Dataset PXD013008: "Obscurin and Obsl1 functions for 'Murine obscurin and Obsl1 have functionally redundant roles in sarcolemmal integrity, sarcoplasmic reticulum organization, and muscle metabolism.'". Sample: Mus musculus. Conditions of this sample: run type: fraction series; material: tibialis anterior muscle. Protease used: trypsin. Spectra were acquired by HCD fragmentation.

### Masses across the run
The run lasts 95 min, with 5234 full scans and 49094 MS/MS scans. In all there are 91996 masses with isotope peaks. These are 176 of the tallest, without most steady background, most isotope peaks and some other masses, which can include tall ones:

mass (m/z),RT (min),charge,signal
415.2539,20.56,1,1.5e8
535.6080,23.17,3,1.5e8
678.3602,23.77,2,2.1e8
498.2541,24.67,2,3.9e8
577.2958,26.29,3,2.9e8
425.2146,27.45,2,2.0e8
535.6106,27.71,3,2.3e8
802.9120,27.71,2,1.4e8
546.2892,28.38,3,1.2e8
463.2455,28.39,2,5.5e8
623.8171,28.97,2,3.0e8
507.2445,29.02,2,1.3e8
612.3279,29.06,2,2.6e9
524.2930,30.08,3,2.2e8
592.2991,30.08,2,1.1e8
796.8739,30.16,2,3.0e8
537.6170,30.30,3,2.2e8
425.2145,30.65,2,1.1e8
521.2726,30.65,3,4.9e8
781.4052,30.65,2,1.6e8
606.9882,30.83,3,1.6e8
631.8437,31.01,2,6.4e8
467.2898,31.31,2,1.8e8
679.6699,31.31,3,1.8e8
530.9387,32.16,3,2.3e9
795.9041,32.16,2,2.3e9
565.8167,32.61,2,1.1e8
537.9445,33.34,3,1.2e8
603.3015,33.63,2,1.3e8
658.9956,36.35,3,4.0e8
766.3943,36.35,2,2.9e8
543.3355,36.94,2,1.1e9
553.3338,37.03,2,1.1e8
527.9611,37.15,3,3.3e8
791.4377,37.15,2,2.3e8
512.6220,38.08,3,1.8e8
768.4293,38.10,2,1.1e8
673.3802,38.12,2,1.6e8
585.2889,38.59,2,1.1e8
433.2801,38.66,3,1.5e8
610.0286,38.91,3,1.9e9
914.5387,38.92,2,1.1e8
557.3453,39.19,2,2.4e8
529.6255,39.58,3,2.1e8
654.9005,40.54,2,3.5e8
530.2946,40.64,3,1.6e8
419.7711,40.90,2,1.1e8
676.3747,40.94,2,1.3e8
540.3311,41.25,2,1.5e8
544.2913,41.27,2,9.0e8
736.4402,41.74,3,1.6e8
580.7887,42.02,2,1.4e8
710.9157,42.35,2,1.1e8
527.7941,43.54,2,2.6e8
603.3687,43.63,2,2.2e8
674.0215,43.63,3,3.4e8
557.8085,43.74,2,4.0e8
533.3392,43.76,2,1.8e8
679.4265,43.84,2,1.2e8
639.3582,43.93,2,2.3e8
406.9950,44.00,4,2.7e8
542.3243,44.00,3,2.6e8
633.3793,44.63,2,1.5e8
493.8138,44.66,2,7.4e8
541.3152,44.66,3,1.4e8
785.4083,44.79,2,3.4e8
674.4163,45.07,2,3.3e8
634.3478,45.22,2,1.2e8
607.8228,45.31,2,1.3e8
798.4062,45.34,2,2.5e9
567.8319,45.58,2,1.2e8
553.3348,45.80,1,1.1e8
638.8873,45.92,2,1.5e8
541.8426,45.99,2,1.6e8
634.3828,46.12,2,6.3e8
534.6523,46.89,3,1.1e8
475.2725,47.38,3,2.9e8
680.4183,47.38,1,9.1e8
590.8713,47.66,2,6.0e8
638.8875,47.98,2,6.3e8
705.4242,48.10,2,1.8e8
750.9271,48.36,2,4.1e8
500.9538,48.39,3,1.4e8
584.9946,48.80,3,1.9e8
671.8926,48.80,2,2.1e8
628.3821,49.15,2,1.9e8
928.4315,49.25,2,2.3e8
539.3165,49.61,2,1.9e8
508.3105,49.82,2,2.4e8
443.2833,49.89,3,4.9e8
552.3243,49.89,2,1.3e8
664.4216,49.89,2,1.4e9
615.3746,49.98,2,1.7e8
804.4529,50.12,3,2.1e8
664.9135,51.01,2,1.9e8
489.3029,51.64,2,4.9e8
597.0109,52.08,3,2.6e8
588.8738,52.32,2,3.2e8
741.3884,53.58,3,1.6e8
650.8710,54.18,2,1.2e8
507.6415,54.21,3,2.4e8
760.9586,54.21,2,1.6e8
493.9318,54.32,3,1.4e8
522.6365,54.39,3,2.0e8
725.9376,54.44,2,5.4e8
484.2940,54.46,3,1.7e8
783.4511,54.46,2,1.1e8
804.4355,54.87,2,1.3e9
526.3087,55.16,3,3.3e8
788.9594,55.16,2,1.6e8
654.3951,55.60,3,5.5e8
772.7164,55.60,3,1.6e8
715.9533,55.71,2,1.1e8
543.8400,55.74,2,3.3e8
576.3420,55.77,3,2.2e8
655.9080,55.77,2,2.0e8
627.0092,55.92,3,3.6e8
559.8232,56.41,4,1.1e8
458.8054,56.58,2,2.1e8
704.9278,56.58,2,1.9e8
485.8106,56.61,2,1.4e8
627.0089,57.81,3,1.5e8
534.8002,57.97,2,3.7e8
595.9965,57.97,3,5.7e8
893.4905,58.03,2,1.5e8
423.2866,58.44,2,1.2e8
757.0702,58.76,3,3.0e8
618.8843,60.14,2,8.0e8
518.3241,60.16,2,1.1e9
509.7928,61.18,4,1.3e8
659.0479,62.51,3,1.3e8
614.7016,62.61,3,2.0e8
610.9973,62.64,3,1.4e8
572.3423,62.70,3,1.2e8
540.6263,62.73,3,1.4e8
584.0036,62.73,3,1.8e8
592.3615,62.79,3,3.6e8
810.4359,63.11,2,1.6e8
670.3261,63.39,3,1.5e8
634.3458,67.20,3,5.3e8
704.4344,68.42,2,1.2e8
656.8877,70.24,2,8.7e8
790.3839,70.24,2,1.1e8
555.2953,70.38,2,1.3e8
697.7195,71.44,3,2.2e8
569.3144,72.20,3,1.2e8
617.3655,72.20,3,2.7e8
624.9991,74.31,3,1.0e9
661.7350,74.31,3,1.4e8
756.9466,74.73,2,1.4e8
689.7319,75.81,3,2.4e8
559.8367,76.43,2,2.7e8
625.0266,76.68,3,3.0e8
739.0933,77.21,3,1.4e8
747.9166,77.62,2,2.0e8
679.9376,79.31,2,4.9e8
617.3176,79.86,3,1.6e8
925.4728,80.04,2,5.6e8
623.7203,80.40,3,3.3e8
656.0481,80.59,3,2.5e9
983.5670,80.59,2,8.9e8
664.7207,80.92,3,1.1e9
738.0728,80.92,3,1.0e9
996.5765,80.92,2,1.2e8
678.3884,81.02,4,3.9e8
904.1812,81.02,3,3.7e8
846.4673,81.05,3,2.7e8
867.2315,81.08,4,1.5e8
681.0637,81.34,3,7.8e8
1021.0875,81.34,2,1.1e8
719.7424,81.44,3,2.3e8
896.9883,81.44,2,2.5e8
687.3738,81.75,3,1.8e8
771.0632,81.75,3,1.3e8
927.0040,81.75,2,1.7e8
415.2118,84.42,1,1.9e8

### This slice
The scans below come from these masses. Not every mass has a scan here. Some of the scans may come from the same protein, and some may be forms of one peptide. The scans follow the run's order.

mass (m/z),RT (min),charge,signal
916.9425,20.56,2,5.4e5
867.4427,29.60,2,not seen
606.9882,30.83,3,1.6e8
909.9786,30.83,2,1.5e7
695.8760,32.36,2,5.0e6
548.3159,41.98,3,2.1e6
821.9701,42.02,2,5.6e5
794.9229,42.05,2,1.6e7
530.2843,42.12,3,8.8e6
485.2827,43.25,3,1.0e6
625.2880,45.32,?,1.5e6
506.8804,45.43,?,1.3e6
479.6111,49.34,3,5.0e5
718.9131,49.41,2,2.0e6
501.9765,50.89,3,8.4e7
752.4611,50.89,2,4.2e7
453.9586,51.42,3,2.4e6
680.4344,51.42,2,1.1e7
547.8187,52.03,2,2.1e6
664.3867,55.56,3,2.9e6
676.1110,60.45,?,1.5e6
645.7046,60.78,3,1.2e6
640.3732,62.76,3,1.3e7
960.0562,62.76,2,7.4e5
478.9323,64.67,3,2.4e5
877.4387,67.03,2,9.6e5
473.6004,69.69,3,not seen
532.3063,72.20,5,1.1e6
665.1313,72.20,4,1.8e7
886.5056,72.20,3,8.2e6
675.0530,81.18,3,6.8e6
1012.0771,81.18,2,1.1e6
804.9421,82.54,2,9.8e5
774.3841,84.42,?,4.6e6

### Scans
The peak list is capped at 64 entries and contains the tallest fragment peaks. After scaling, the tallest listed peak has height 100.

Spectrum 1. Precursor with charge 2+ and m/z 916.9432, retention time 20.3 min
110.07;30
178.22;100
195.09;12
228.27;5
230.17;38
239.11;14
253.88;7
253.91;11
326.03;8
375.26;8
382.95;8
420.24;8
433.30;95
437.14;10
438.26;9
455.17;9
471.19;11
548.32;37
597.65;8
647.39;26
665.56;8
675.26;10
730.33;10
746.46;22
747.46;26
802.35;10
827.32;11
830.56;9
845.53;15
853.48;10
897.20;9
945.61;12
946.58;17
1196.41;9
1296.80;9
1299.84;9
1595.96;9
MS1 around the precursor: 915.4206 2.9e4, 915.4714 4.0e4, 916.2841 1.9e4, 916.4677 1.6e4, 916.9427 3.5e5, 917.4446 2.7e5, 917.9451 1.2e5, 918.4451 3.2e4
Ion assignments: no assignments
First choice: no peptide assigned

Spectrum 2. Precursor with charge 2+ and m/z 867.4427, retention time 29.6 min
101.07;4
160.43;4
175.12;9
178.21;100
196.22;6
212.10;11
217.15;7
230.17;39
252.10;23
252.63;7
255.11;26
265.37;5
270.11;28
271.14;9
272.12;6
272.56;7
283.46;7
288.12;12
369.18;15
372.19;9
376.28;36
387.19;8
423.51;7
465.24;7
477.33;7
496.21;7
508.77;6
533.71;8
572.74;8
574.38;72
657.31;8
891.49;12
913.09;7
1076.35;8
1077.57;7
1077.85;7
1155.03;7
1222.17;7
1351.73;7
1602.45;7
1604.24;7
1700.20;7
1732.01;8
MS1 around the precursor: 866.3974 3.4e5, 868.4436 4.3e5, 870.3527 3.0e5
Ion assignments:
574.38	y3
230.17	cleaved tag
376.28	y1
270.11	b3-H2O
369.18	b4-H2O
288.12	b3
891.49	y6
271.14	VGN internal
657.31	b7
387.19	b4
1077.57	y8
477.33	y2
First choice: (ac)-ASSVGNVADSTEPTK(tmt)
Certainty: 99%
Source protein: UDP-N-acetylglucosamine--peptide N-acetylglucosaminyltransferase 110 kDa subunit (Ogt, Q8CGY8)

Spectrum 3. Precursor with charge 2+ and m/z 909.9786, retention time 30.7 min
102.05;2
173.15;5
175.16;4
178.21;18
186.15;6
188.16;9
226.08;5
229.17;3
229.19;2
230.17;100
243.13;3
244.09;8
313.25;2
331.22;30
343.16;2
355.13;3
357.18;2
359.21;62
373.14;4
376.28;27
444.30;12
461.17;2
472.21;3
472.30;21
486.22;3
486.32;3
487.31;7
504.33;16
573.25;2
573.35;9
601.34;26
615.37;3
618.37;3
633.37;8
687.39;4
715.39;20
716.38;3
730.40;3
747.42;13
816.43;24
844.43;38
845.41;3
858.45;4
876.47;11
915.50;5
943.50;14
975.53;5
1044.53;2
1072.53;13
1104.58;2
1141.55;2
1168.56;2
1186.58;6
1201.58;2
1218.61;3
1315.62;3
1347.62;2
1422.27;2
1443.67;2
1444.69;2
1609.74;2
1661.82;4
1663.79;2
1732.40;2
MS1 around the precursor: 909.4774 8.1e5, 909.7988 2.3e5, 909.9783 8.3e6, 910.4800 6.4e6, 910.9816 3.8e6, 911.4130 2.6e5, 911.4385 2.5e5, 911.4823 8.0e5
Ion assignments:
230.17	cleaved tag
359.21	b1
844.43	b5
331.22	a1
376.28	y1
601.34	b3
816.43	a5
472.30	b2
715.39	b4
504.33	y2
943.50	b6
1072.53	b7
747.42	y4
444.30	a2
876.47	y5
573.35	a3
244.09	EN internal
633.37	y3
487.31	y2-NH3
1186.58	b8
226.08	EN-H2O internal
975.53	y6
915.50	a6
373.14	ENE internal
858.45	y5-H2O
1315.62	b9
730.40	y4-NH3
243.13	LE internal
615.37	y3-H2O
486.22	LENE internal
1218.61	y8
355.13	ENE-H2O internal
1104.58	y7
102.05	E immonium
357.18	LEN internal
343.16	NEV internal
1201.58	y8-NH3
1443.67	b10
1168.56	b8-H2O
First choice: (tmt)-ELENEVENEQK(tmt)
Certainty: 99%
Source protein: Myosin-4 (Myh4, Q5SX39)

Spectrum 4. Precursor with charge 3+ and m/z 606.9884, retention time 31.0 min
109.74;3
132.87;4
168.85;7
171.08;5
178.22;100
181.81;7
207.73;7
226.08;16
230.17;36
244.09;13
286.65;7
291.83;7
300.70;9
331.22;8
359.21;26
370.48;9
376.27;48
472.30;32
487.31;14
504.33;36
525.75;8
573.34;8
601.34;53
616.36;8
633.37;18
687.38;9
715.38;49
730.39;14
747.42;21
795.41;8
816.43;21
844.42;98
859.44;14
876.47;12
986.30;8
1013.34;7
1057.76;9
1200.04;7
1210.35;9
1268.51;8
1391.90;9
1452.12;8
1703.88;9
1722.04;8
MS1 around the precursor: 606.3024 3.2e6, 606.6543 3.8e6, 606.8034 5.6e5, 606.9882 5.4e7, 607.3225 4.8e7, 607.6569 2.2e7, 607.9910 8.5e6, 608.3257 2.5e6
Same neutral mass as scan 3, at another charge and at about the same time. Shared peaks include scan 3's b3, b4, b5, y1, y2, y3, y4 and y5.
Ion assignments:
844.42	b5
601.34	b3
715.38	b4
376.27	y1
504.33	y2
230.17	cleaved tag
472.30	b2
359.21	b1
816.43	a5
747.42	y4
633.37	y3
226.08	EN-H2O internal
859.44	y5-NH3
730.39	y4-NH3
487.31	y2-NH3
244.09	EN internal
876.47	y5
331.22	a1
573.34	a3
First choice: (tmt)-ELENEVENEQK(tmt)
Certainty: 99%
Source protein: Myosin-4 (Myh4, Q5SX39)

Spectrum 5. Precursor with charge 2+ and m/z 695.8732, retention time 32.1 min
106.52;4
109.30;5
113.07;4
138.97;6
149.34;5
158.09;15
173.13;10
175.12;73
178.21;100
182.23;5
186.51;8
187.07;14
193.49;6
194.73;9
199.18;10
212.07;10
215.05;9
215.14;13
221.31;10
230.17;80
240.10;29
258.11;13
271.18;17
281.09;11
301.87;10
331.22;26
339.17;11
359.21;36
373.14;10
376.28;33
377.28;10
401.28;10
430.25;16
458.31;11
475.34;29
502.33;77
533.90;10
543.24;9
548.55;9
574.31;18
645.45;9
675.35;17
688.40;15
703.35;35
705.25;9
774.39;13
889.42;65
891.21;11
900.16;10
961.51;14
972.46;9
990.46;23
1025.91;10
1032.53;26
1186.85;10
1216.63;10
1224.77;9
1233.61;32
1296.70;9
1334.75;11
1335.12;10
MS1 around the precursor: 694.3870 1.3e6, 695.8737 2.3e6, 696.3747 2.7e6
Ion assignments:
230.17	cleaved tag
502.33	y4
175.12	y1
889.42	b7
359.21	b1
703.35	b5
240.10	GEA-H2O internal
331.22	a1
1032.53	y10
990.46	b8
574.31	b4
675.35	a5
271.18	y2-NH3
430.25	b2
688.40	y6
158.09	y1-NH3
187.07	GE internal
961.51	y9
774.39	b6
215.14	TL internal
258.11	GEA internal
1216.63	b10
373.14	GEAD internal
401.28	y3
972.46	b8-H2O
First choice: (tmt)-EASGEADTLLR
Certainty: 99%
Source protein: Alpha-protein kinase 3 (Alpk3, Q924C5)

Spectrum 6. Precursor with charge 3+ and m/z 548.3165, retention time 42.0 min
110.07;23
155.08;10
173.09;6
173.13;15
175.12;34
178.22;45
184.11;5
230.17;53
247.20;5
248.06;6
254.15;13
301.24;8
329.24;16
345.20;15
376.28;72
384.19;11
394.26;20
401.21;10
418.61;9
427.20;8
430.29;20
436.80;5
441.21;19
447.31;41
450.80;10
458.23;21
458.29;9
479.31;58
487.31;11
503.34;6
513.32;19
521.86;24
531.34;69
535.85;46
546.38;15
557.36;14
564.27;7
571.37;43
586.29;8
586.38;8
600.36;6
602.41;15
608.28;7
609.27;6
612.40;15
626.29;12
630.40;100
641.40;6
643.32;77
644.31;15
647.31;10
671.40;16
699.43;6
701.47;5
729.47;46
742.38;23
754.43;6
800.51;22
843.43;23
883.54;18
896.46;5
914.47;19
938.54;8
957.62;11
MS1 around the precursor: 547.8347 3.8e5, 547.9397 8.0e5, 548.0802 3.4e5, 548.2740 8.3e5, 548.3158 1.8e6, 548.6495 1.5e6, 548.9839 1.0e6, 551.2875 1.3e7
Ion assignments:
630.40	b4
643.32	y6
531.34	b3
230.17	cleaved tag
729.47	b5
175.12	y1
843.43	y8
742.38	y7
800.51	b6
458.23	y4
430.29	b2
441.21	y4-NH3
914.47	y9
513.32	b3-H2O
883.54	b7-H2O
329.24	b1
612.40	b4-H2O
602.41	a4
626.29	y6-NH3
384.19	y3-NH3
155.08	GP internal
401.21	y3
586.29	y5
301.24	a1
173.09	AT internal
503.34	a3
896.46	y9-H2O
First choice: (tmt)-VTTVVATVGQGPER
Certainty: 99%
Source protein: Glycogen synthase kinase-3 alpha (Gsk3a, Q2NL51)

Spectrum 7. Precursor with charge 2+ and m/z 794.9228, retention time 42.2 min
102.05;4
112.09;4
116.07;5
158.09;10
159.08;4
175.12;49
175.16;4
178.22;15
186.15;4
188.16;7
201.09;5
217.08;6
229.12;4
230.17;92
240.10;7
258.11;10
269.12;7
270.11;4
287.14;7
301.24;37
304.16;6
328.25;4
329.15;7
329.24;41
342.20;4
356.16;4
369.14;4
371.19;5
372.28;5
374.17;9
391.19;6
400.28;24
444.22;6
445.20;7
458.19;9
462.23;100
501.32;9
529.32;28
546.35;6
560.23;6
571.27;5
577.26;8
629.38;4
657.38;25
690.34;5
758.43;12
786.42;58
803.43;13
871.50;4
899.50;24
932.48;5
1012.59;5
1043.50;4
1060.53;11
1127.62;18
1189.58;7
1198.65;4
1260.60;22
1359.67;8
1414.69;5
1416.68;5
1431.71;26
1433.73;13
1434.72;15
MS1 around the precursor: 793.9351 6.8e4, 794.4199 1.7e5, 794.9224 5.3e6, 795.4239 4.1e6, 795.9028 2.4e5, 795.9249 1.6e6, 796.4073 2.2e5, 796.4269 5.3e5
Ion assignments:
462.23	y4
230.17	cleaved tag
786.42	b5
175.12	y1
329.24	b1
301.24	a1
529.32	b3
657.38	b4
899.50	b6
400.28	b2
1260.60	y11
1127.62	b8
803.43	y7
1060.53	y9
258.11	EQ internal
158.09	y1-NH3
501.32	a3
374.17	y3-NH3
458.19	AEQE internal
577.26	y5
287.14	y2-NH3
1189.58	y10
240.10	EQ-H2O internal
329.15	AEQ internal
445.20	y4-NH3
444.22	y4-H2O
391.19	y3
217.08	SE internal
304.16	y2
560.23	y5-NH3
201.09	AE internal
932.48	y8
1012.59	b7
371.19	QEL internal
372.28	a2
690.34	y6
629.38	a4
1043.50	y9-NH3
342.20	LLD internal
102.05	E immonium
112.09	R-NH3 immonium
1198.65	b9
229.12	LD internal
159.08	AS internal
First choice: (tmt)-VAEQELLDASER
Certainty: 99%
Source protein: Myosin-4 (Myh4, Q5SX39)

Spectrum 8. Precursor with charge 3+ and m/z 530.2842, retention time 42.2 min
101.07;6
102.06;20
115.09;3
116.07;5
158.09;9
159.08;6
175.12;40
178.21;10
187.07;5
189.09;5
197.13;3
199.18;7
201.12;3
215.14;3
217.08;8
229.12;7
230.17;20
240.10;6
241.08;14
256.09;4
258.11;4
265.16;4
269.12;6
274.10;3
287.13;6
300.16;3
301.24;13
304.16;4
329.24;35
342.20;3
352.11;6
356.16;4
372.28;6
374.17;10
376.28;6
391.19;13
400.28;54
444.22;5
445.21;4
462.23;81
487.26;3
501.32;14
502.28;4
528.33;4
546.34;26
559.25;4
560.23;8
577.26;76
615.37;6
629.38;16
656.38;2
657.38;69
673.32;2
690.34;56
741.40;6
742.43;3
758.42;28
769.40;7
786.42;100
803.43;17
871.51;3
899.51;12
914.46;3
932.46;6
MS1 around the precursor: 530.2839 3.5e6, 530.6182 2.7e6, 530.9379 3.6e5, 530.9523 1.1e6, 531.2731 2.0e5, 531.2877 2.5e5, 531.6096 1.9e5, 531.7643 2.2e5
Same neutral mass as scan 7, in a different charge state and at about the same time. Shared peaks include scan 7's y1, y2, y3, y4, y5, y6, y7 and y8.
Ion assignments:
786.42	b5
462.23	y4
577.26	y5
657.38	b4
690.34	y6
400.28	b2
175.12	y1
329.24	b1
758.42	a5
102.06	E immonium
230.17	cleaved tag
803.43	y7
629.38	a4
501.32	a3
391.19	y3
301.24	a1
899.51	b6
374.17	y3-NH3
158.09	y1-NH3
217.08	SE internal
560.23	y5-NH3
769.40	b5-NH3
229.12	LD internal
287.13	y2-NH3
101.07	Q immonium
932.46	y8
240.10	EQ-H2O internal
372.28	a2
159.08	AS internal
444.22	y4-H2O
189.09	SE-CO internal
187.07	DA internal
559.25	y5-H2O
445.21	y4-NH3
304.16	y2
258.11	EQ internal
256.09	DAS-H2O internal
201.12	LD-CO internal
274.10	DAS internal
300.16	LDA internal
871.51	a6
342.20	LLD internal
914.46	y8-H2O
First choice: (tmt)-VAEQELLDASER
Certainty: 99%
Source protein: Myosin-4 (Myh4, Q5SX39)

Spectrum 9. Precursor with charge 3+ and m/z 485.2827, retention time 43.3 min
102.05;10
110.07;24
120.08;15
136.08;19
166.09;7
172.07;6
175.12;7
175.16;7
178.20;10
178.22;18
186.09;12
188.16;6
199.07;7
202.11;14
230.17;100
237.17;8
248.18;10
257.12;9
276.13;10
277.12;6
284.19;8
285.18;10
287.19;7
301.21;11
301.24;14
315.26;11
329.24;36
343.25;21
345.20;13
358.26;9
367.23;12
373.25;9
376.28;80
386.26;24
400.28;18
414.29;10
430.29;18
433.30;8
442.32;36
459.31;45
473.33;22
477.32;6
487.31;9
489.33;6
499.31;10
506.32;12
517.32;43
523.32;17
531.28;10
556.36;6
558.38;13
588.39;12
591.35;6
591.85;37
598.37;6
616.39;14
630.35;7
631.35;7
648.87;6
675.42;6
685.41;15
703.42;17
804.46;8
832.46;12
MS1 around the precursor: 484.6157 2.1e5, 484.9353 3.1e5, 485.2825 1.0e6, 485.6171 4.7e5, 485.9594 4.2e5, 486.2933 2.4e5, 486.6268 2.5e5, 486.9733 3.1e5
Ion assignments:
230.17	cleaved tag
376.28	y1
459.31	y2-CH4SO
517.32	b3
343.25	b1
430.29	b2
703.42	b5
685.41	b5-H2O
616.39	b4
558.38	y3-CH4SO
588.39	a4
832.46	b6
315.26	a1
499.31	b3-H2O
102.05	E immonium
358.26	y1-H2O
598.37	b4-H2O
489.33	a3
675.42	a5
First choice: (tmt)-ISSVSEVM(ox)K(tmt)
Certainty: 99%
Source protein: MICOS complex subunit Mic60 (Immt, Q8CAQ8)

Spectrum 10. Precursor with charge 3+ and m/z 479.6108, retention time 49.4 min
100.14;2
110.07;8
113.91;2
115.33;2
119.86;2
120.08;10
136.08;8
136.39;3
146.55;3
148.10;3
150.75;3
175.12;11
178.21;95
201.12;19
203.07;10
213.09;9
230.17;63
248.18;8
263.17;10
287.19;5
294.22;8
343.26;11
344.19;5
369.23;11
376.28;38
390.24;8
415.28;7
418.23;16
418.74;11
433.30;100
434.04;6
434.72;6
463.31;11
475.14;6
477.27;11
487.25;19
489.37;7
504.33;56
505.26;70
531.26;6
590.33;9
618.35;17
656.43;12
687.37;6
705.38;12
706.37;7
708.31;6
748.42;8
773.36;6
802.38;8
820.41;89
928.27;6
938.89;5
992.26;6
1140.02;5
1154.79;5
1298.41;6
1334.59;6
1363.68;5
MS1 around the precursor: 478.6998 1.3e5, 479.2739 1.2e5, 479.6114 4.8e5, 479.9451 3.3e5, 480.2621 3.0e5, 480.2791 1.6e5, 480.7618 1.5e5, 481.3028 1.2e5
Ion assignments:
433.30	y2
820.41	b6
505.26	b3
230.17	cleaved tag
504.33	y3
376.28	y1
487.25	b3-H2O
201.12	SI internal
618.35	b4
418.23	b2
705.38	b5
477.27	a3
203.07	SD internal
390.24	a2
687.37	b5-H2O
287.19	b1
First choice: (tmt)-GMSISDLAGK(tmt)
Certainty: 99%
Source protein: MICOS complex subunit Mic60 (Immt, Q8CAQ8)

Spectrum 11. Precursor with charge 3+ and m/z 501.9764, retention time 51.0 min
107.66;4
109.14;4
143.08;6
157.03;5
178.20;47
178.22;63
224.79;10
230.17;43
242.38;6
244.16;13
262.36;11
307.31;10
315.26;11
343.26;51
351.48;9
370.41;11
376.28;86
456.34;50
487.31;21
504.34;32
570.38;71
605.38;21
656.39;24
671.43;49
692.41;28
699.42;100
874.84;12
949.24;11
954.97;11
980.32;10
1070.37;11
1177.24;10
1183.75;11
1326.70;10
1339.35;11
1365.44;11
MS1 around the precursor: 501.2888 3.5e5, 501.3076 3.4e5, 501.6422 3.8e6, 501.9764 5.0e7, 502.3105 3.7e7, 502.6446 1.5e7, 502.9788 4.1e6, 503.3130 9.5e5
Ion assignments:
699.42	b4
376.28	y1
570.38	b3
343.26	b1
456.34	b2
671.43	a4
230.17	cleaved tag
504.34	y2
692.41	y4
487.31	y2-NH3
605.38	y3
244.16	y2-NH3++
315.26	a1
First choice: (tmt)-LINELSTQK(tmt)
Certainty: 99%
Source protein: Myosin-4 (Myh4, Q5SX39)

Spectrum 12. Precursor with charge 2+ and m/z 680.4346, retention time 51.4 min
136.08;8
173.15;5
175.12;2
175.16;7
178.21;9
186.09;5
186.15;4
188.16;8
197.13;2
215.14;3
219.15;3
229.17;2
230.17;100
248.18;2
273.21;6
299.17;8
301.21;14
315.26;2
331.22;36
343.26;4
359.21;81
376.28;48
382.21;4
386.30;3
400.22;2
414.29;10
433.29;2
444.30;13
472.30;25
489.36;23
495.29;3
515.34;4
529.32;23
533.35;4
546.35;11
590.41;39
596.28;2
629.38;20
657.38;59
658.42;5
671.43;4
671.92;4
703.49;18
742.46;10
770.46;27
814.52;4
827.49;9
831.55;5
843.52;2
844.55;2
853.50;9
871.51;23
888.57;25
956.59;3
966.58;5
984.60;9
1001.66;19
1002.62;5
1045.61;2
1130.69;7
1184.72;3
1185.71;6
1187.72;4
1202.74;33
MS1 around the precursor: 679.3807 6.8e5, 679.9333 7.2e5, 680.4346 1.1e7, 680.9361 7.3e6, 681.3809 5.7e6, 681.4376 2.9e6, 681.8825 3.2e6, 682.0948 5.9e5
Ion assignments:
230.17	cleaved tag
359.21	b1
657.38	b4
376.28	y1
590.41	y3
331.22	a1
770.46	b5
472.30	b2
888.57	y6
529.32	b3
489.36	y2
871.51	b6
629.38	a4
1001.66	y7
703.49	y4
444.30	a2
742.46	a5
853.50	b6-H2O
984.60	b7
299.17	IGQ internal
966.58	b7-H2O
186.09	GQ internal
831.55	y5
671.92	p-NH3++
671.43	p-H2O++
814.52	y5-NH3
956.59	a7
215.14	IT internal
400.22	GQIT internal
843.52	a6
197.13	IT-H2O internal
First choice: (tmt)-EIGQITLK(tmt)
Certainty: 99%
Source protein: SH3 and cysteine-rich domain-containing protein 3 (Stac3, Q8BZ71)

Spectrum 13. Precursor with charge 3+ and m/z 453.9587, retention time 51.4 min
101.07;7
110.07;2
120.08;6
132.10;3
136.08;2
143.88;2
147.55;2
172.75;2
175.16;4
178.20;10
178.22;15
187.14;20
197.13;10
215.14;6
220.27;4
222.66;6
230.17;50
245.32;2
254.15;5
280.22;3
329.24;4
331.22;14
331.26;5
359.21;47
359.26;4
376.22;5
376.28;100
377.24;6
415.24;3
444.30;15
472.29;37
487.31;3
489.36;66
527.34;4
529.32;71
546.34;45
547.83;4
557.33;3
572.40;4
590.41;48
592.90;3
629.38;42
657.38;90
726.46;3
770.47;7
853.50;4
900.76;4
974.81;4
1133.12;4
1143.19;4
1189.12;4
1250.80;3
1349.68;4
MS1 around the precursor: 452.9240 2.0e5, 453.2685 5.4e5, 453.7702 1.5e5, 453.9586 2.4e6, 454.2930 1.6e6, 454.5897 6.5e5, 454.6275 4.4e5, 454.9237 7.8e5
Same neutral mass as scan 12, in a different charge state and at about the same time. The peaks in common include that scan's b1, b2, b3, b4, b5, y1, y2 and y3.
Ion assignments:
376.28	y1
657.38	b4
529.32	b3
489.36	y2
230.17	cleaved tag
590.41	y3
359.21	b1
629.38	a4
472.29	b2
187.14	IT-CO internal
444.30	a2
331.22	a1
197.13	IT-H2O internal
770.47	b5
101.07	Q immonium
215.14	IT internal
853.50	b6-H2O
572.40	y3-H2O
First choice: (tmt)-EIGQITLK(tmt)
Certainty: 99%
Source protein: SH3 and cysteine-rich domain-containing protein 3 (Stac3, Q8BZ71)

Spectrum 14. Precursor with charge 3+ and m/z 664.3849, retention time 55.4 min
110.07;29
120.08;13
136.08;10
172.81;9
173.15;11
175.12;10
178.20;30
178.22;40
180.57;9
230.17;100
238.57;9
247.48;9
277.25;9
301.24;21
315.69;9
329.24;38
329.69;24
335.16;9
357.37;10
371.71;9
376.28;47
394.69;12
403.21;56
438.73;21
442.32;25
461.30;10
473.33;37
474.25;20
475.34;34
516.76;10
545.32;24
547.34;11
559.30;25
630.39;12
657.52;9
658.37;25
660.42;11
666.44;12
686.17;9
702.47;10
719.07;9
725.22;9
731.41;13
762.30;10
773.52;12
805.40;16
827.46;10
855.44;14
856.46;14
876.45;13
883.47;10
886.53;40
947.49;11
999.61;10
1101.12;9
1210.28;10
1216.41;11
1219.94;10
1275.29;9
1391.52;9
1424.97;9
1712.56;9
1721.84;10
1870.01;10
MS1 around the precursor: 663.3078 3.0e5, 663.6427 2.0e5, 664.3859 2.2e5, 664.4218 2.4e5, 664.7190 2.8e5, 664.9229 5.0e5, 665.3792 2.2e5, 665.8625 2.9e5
Ion assignments:
230.17	cleaved tag
376.28	y1
475.34	y2
658.37	b4
559.30	b3
805.40	b5
876.45	b6
773.52	y5
947.49	b7
702.47	y4
First choice: (tmt)-SQNVM(ox)AAASIANIVK(tmt)
Certainty: 99%
Source protein: T-complex protein 1 subunit alpha (Tcp1, P11983)

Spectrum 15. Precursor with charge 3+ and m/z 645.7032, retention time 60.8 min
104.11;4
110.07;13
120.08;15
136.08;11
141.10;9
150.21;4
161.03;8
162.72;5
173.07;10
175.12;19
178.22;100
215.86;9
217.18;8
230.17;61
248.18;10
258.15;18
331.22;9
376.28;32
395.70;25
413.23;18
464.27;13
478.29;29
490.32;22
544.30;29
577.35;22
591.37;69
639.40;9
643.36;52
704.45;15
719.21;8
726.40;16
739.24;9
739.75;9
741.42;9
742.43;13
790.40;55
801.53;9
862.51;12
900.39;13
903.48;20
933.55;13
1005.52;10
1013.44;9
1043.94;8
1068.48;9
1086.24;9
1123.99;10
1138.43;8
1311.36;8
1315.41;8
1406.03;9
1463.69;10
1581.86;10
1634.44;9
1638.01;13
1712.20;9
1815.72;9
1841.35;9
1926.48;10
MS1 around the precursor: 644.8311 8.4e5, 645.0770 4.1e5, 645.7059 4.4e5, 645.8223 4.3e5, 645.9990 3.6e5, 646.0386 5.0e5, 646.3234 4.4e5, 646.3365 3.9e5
Ion assignments:
591.37	y3
230.17	cleaved tag
790.40	b5
643.36	b4
376.28	y1
544.30	b3
490.32	y2
903.48	b6
726.40	b5-CH4SO
704.45	y4
933.55	y7
862.51	y6
First choice: (tmt)-QADVM(ox)IVAGTLTNK(tmt)
Certainty: 99%
Source protein: NADH dehydrogenase [ubiquinone] iron-sulfur protein 7, mitochondrial (Ndufs7, Q9DC70)

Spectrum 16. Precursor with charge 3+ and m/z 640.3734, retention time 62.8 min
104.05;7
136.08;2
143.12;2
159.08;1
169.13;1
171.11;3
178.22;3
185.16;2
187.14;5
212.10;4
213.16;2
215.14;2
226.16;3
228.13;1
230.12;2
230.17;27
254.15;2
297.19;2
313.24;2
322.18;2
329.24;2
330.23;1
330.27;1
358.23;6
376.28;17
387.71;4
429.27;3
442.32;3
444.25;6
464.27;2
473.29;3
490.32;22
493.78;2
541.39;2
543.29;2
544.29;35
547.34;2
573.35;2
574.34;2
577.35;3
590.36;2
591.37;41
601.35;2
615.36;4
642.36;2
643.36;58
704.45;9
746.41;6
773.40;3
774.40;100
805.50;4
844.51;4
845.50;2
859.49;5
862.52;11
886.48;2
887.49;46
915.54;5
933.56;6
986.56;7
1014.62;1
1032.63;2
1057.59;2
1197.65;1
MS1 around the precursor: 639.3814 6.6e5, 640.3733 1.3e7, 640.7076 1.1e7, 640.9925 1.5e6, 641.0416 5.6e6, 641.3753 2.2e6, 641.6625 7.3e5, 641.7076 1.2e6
Relative to scan 15, the neutral mass is about 15.99 Da lighter. Shared peaks include that scan's b3, b4, y1, y2, y3, y4, y6 and y7. Moved by the same mass: scan 15's b5 to 774.40, b6 to 887.49.
Ion assignments:
774.40	b5
643.36	b4
887.49	b6
591.37	y3
544.29	b3
230.17	cleaved tag
490.32	y2
376.28	y1
862.52	y6
704.45	y4
104.05	M immonium
986.56	b7
358.23	b1
933.56	y7
746.41	a5
915.54	y7-H2O
859.49	a6
187.14	TL-CO internal
844.51	y6-H2O
212.10	AGT-H2O internal
805.50	y5
615.36	a4
473.29	y2-NH3
429.27	b2
171.11	VA internal
574.34	y3-NH3
143.12	VA-CO internal
230.12	AGT internal
215.14	TL internal
1057.59	b8
573.35	y9++
1032.63	y8
185.16	IV-CO internal
213.16	IV internal
159.08	GT internal
1197.65	b10-H2O
330.23	a1
228.13	VAG internal
1014.62	y8-H2O
First choice: (tmt)-QADVMIVAGTLTNK(tmt)
Certainty: 99%
Source protein: NADH dehydrogenase [ubiquinone] iron-sulfur protein 7, mitochondrial (Ndufs7, Q9DC70)

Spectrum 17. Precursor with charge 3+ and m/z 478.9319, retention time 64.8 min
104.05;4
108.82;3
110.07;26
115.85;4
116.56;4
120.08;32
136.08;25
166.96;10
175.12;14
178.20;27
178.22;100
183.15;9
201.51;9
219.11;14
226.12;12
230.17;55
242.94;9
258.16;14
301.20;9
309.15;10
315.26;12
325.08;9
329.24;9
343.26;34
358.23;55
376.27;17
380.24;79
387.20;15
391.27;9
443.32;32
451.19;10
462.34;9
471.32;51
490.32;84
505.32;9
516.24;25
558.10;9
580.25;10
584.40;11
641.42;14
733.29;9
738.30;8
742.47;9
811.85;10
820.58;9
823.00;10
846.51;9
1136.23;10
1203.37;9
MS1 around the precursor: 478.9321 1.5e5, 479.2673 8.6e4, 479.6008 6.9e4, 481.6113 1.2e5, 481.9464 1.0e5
Ion assignments:
358.23	b2
230.17	cleaved tag
471.32	b3
443.32	a3
516.24	y4-CH4SO
387.20	y3-CH4SO
258.16	y2-CH4SO
175.12	y1
641.42	b5
584.40	b4
580.25	y4
451.19	y3
301.20	b1
742.47	b6
104.05	M immonium
First choice: (tmt)-AGLLGTLEEM(ox)R
Certainty: 99%
Source protein: Myosin-4 (Myh4, Q5SX39) (or a close relative)

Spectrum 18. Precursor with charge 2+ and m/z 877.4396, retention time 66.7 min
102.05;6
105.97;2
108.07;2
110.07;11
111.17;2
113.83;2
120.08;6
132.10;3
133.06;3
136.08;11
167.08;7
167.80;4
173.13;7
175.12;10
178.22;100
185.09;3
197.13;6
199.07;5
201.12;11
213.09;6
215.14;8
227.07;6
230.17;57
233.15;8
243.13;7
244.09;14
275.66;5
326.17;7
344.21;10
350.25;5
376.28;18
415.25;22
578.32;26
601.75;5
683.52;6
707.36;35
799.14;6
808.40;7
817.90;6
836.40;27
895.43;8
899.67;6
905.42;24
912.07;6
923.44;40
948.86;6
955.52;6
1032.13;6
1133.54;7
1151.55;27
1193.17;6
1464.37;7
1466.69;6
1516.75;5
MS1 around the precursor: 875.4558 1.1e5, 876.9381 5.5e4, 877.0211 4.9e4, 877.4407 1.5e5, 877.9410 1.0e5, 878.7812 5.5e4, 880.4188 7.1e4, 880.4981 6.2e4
Ion assignments:
230.17	cleaved tag
923.44	b6
707.36	b4
836.40	b5
1151.55	b8
578.32	b3
905.42	b6-H2O
415.25	b2
136.08	Y immonium
344.21	b1
233.15	y2
215.14	y2-H2O
1133.54	b8-H2O
808.40	a5
102.05	E immonium
132.10	y1
First choice: (tmt)-NAYEESLDQLETL
Certainty: 99%
Source protein: Myosin-4 (Myh4, Q5SX39) (or a close relative)

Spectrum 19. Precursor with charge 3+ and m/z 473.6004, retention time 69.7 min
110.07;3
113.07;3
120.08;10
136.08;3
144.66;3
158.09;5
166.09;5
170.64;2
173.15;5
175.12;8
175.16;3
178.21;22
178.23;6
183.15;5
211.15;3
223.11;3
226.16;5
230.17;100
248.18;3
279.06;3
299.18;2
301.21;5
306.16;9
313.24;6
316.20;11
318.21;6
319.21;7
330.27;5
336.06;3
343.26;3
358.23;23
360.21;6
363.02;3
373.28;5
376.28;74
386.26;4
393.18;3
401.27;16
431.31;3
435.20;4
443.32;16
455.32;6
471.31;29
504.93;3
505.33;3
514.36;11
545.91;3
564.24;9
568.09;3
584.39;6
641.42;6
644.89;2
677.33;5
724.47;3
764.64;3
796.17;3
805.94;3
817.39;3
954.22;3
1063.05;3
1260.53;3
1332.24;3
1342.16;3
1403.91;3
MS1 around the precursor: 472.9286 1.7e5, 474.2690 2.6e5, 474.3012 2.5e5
Relative to scan 17, this peptide measures about 15.99 Da lighter. Shared peaks include scan 17's b1, b2, b3, b4, b5 and y1. Shifted by that mass: scan 17's y3 to 435.20, y4 to 564.24.
Ion assignments:
230.17	cleaved tag
471.31	b3
358.23	b2
443.32	a3
306.16	y2
564.24	y4
175.12	y1
641.42	b5
584.39	b4
677.33	y5
301.21	b1
158.09	y1-NH3
435.20	y3
817.39	y7-H2O
First choice: (tmt)-AGLLGTLEEMR
Certainty: 99%
Source protein: Myosin-4 (Myh4, Q5SX39) (or a close relative)

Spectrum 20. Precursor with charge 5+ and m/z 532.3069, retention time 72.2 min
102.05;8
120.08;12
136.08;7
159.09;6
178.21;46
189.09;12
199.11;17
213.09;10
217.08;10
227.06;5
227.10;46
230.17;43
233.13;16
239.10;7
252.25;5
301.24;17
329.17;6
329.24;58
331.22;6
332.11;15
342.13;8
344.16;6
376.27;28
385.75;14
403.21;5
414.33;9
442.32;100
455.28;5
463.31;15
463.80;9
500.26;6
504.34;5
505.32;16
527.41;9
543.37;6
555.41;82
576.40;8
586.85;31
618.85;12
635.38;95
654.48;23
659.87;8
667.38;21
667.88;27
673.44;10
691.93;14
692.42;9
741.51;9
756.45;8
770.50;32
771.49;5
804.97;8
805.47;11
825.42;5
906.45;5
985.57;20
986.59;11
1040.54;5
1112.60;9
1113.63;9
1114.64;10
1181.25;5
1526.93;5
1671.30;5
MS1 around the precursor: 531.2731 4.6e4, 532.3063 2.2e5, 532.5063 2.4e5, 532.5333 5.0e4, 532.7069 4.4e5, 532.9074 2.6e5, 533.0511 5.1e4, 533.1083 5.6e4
Ion assignments:
442.32	b2
635.38	y9-CH4SO++
555.41	b3
329.24	b1
227.10	PE internal
230.17	cleaved tag
770.50	y5
586.85	y8-CH4SO++
376.27	y1
667.88	y9++ isotope
654.48	b4
667.38	y9++
985.57	b7
199.11	PE-CO internal
301.24	a1
332.11	SED internal
463.31	y2
385.75	y5++
189.09	SE-CO internal
618.85	y8++
673.44	y4
217.08	SE internal
213.09	DP internal
414.33	a2
463.80	y6++
527.41	a3
741.51	b5
576.40	y3
342.13	EDP internal
102.05	E immonium
136.08	Y immonium
455.28	y6-NH3++
First choice: (tmt)-VLIVSEDPELPYM(ox)RPPLSK(tmt)
Certainty: 99%
Source protein: Apoptosis-inducing factor 1, mitochondrial (Aifm1, Q9Z0X1)

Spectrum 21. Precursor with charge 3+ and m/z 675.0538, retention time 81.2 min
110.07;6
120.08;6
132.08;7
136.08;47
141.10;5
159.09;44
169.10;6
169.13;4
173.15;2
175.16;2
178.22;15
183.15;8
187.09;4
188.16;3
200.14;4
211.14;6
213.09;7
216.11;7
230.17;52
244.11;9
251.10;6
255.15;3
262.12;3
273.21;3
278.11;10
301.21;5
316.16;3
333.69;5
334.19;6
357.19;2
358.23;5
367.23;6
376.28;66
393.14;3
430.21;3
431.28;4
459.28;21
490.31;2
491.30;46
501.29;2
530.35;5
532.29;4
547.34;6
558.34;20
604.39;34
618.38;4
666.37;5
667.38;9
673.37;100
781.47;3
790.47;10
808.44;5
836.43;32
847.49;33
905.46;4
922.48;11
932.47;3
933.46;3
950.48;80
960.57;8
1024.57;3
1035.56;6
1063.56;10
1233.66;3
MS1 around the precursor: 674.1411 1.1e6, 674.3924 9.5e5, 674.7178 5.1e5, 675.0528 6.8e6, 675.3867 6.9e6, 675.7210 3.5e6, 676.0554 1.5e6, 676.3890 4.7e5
Ion assignments:
673.37	b5
950.48	b7
376.28	y1
230.17	cleaved tag
136.08	Y immonium
491.30	y2
159.09	W immonium
604.39	y3
847.49	y5
836.43	b6
459.28	b3
558.34	b4
922.48	a7
1063.56	b8
278.11	YN internal
790.47	y4
244.11	GW internal
960.57	y6
216.11	GW-CO internal
1035.56	a8
301.21	b1
530.35	a4
358.23	b2
808.44	a6
431.28	a3
1233.66	b10
273.21	a1
932.47	b7-H2O
393.14	DYN internal
357.19	IGW internal
First choice: (tmt)-AGTVDYNIIGWLDK(tmt)
Certainty: 90%
Source protein: Myosin-4 (Myh4, Q5SX39)

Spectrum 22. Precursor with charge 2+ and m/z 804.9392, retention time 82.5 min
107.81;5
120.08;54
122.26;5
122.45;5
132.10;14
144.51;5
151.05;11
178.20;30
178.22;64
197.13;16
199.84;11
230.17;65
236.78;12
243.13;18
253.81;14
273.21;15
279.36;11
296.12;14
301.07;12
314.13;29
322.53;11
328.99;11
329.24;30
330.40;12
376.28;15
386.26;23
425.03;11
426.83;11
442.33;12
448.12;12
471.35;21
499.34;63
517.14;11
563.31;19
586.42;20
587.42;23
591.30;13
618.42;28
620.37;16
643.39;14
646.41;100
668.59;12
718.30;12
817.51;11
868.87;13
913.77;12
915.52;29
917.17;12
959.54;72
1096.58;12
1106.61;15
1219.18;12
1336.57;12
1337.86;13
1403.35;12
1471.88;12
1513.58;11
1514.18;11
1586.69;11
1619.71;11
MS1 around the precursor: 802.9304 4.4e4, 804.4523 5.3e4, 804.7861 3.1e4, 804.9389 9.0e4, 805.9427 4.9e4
Ion assignments:
646.41	b4
959.54	b7
230.17	cleaved tag
499.34	b3
120.08	F immonium
329.24	b1
314.13	PTD internal
386.26	b2
471.35	a3
243.13	y2-H2O
1106.61	b8
132.10	y1
296.12	PTD-H2O internal
First choice: (tmt)-VGLFPTDFLEEI
Certainty: 99%
Source protein: SH3 and cysteine-rich domain-containing protein 3 (Stac3, Q8BZ71)

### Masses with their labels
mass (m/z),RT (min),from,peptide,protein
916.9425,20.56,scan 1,not assigned,-
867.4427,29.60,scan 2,(ac)-ASSVGNVADSTEPTK(tmt),Ogt
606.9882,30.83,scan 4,(tmt)-ELENEVENEQK(tmt),Myh4
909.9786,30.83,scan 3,(tmt)-ELENEVENEQK(tmt),Myh4
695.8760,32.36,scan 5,(tmt)-EASGEADTLLR,Alpk3
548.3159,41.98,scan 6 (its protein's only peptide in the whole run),(tmt)-VTTVVATVGQGPER,Gsk3a (rests on one peptide)
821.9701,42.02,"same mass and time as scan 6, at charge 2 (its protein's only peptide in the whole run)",(tmt)-VTTVVATVGQGPER,Gsk3a (rests on one peptide)
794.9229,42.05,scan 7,(tmt)-VAEQELLDASER,Myh4
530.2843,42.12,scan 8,(tmt)-VAEQELLDASER,Myh4
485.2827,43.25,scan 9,(tmt)-ISSVSEVM(ox)K(tmt),Immt
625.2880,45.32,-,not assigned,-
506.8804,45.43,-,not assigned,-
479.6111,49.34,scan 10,(tmt)-GMSISDLAGK(tmt),Immt
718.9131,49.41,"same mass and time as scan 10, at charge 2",(tmt)-GMSISDLAGK(tmt),Immt
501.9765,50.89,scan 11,(tmt)-LINELSTQK(tmt),Myh4
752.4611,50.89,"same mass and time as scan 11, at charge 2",(tmt)-LINELSTQK(tmt),Myh4
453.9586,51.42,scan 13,(tmt)-EIGQITLK(tmt),Stac3
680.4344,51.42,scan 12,(tmt)-EIGQITLK(tmt),Stac3
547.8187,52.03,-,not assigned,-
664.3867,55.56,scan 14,(tmt)-SQNVM(ox)AAASIANIVK(tmt),Tcp1
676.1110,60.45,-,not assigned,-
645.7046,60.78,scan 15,(tmt)-QADVM(ox)IVAGTLTNK(tmt),Ndufs7
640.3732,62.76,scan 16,(tmt)-QADVMIVAGTLTNK(tmt),Ndufs7
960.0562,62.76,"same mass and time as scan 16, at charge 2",(tmt)-QADVMIVAGTLTNK(tmt),Ndufs7
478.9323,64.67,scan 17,(tmt)-AGLLGTLEEM(ox)R,Myh4 (or a close relative)
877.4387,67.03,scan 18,(tmt)-NAYEESLDQLETL,Myh4 (or a close relative)
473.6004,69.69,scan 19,(tmt)-AGLLGTLEEMR,Myh4 (or a close relative)
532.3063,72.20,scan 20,(tmt)-VLIVSEDPELPYM(ox)RPPLSK(tmt),Aifm1
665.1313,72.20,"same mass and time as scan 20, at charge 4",(tmt)-VLIVSEDPELPYM(ox)RPPLSK(tmt),Aifm1
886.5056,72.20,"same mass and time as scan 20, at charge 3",(tmt)-VLIVSEDPELPYM(ox)RPPLSK(tmt),Aifm1
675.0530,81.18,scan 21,(tmt)-AGTVDYNIIGWLDK(tmt),Myh4
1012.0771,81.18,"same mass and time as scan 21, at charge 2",(tmt)-AGTVDYNIIGWLDK(tmt),Myh4
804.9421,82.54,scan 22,(tmt)-VGLFPTDFLEEI,Stac3
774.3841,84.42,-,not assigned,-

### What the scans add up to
- Scans 3, 4, 7, 8, 11, 17, 18, 19 and 21: 6 peptides of Myosin-4 (Myh4, Q5SX39). These scans cover residues 586-599, 771-781, 1273-1281, 1490-1502, 1705-1716 and 1825-1835 of its 1939 residues. 2 of the peptides could also come from a close relative.
- Scans 9 and 10: 2 peptides of MICOS complex subunit Mic60 (Immt, Q8CAQ8). These scans cover residues 111-119 and 385-394 of its 757 residues.
- Scans 12, 13 and 22: 2 peptides of SH3 and cysteine-rich domain-containing protein 3 (Stac3, Q8BZ71). These scans cover residues 318-325 and 349-360 of its 360 residues.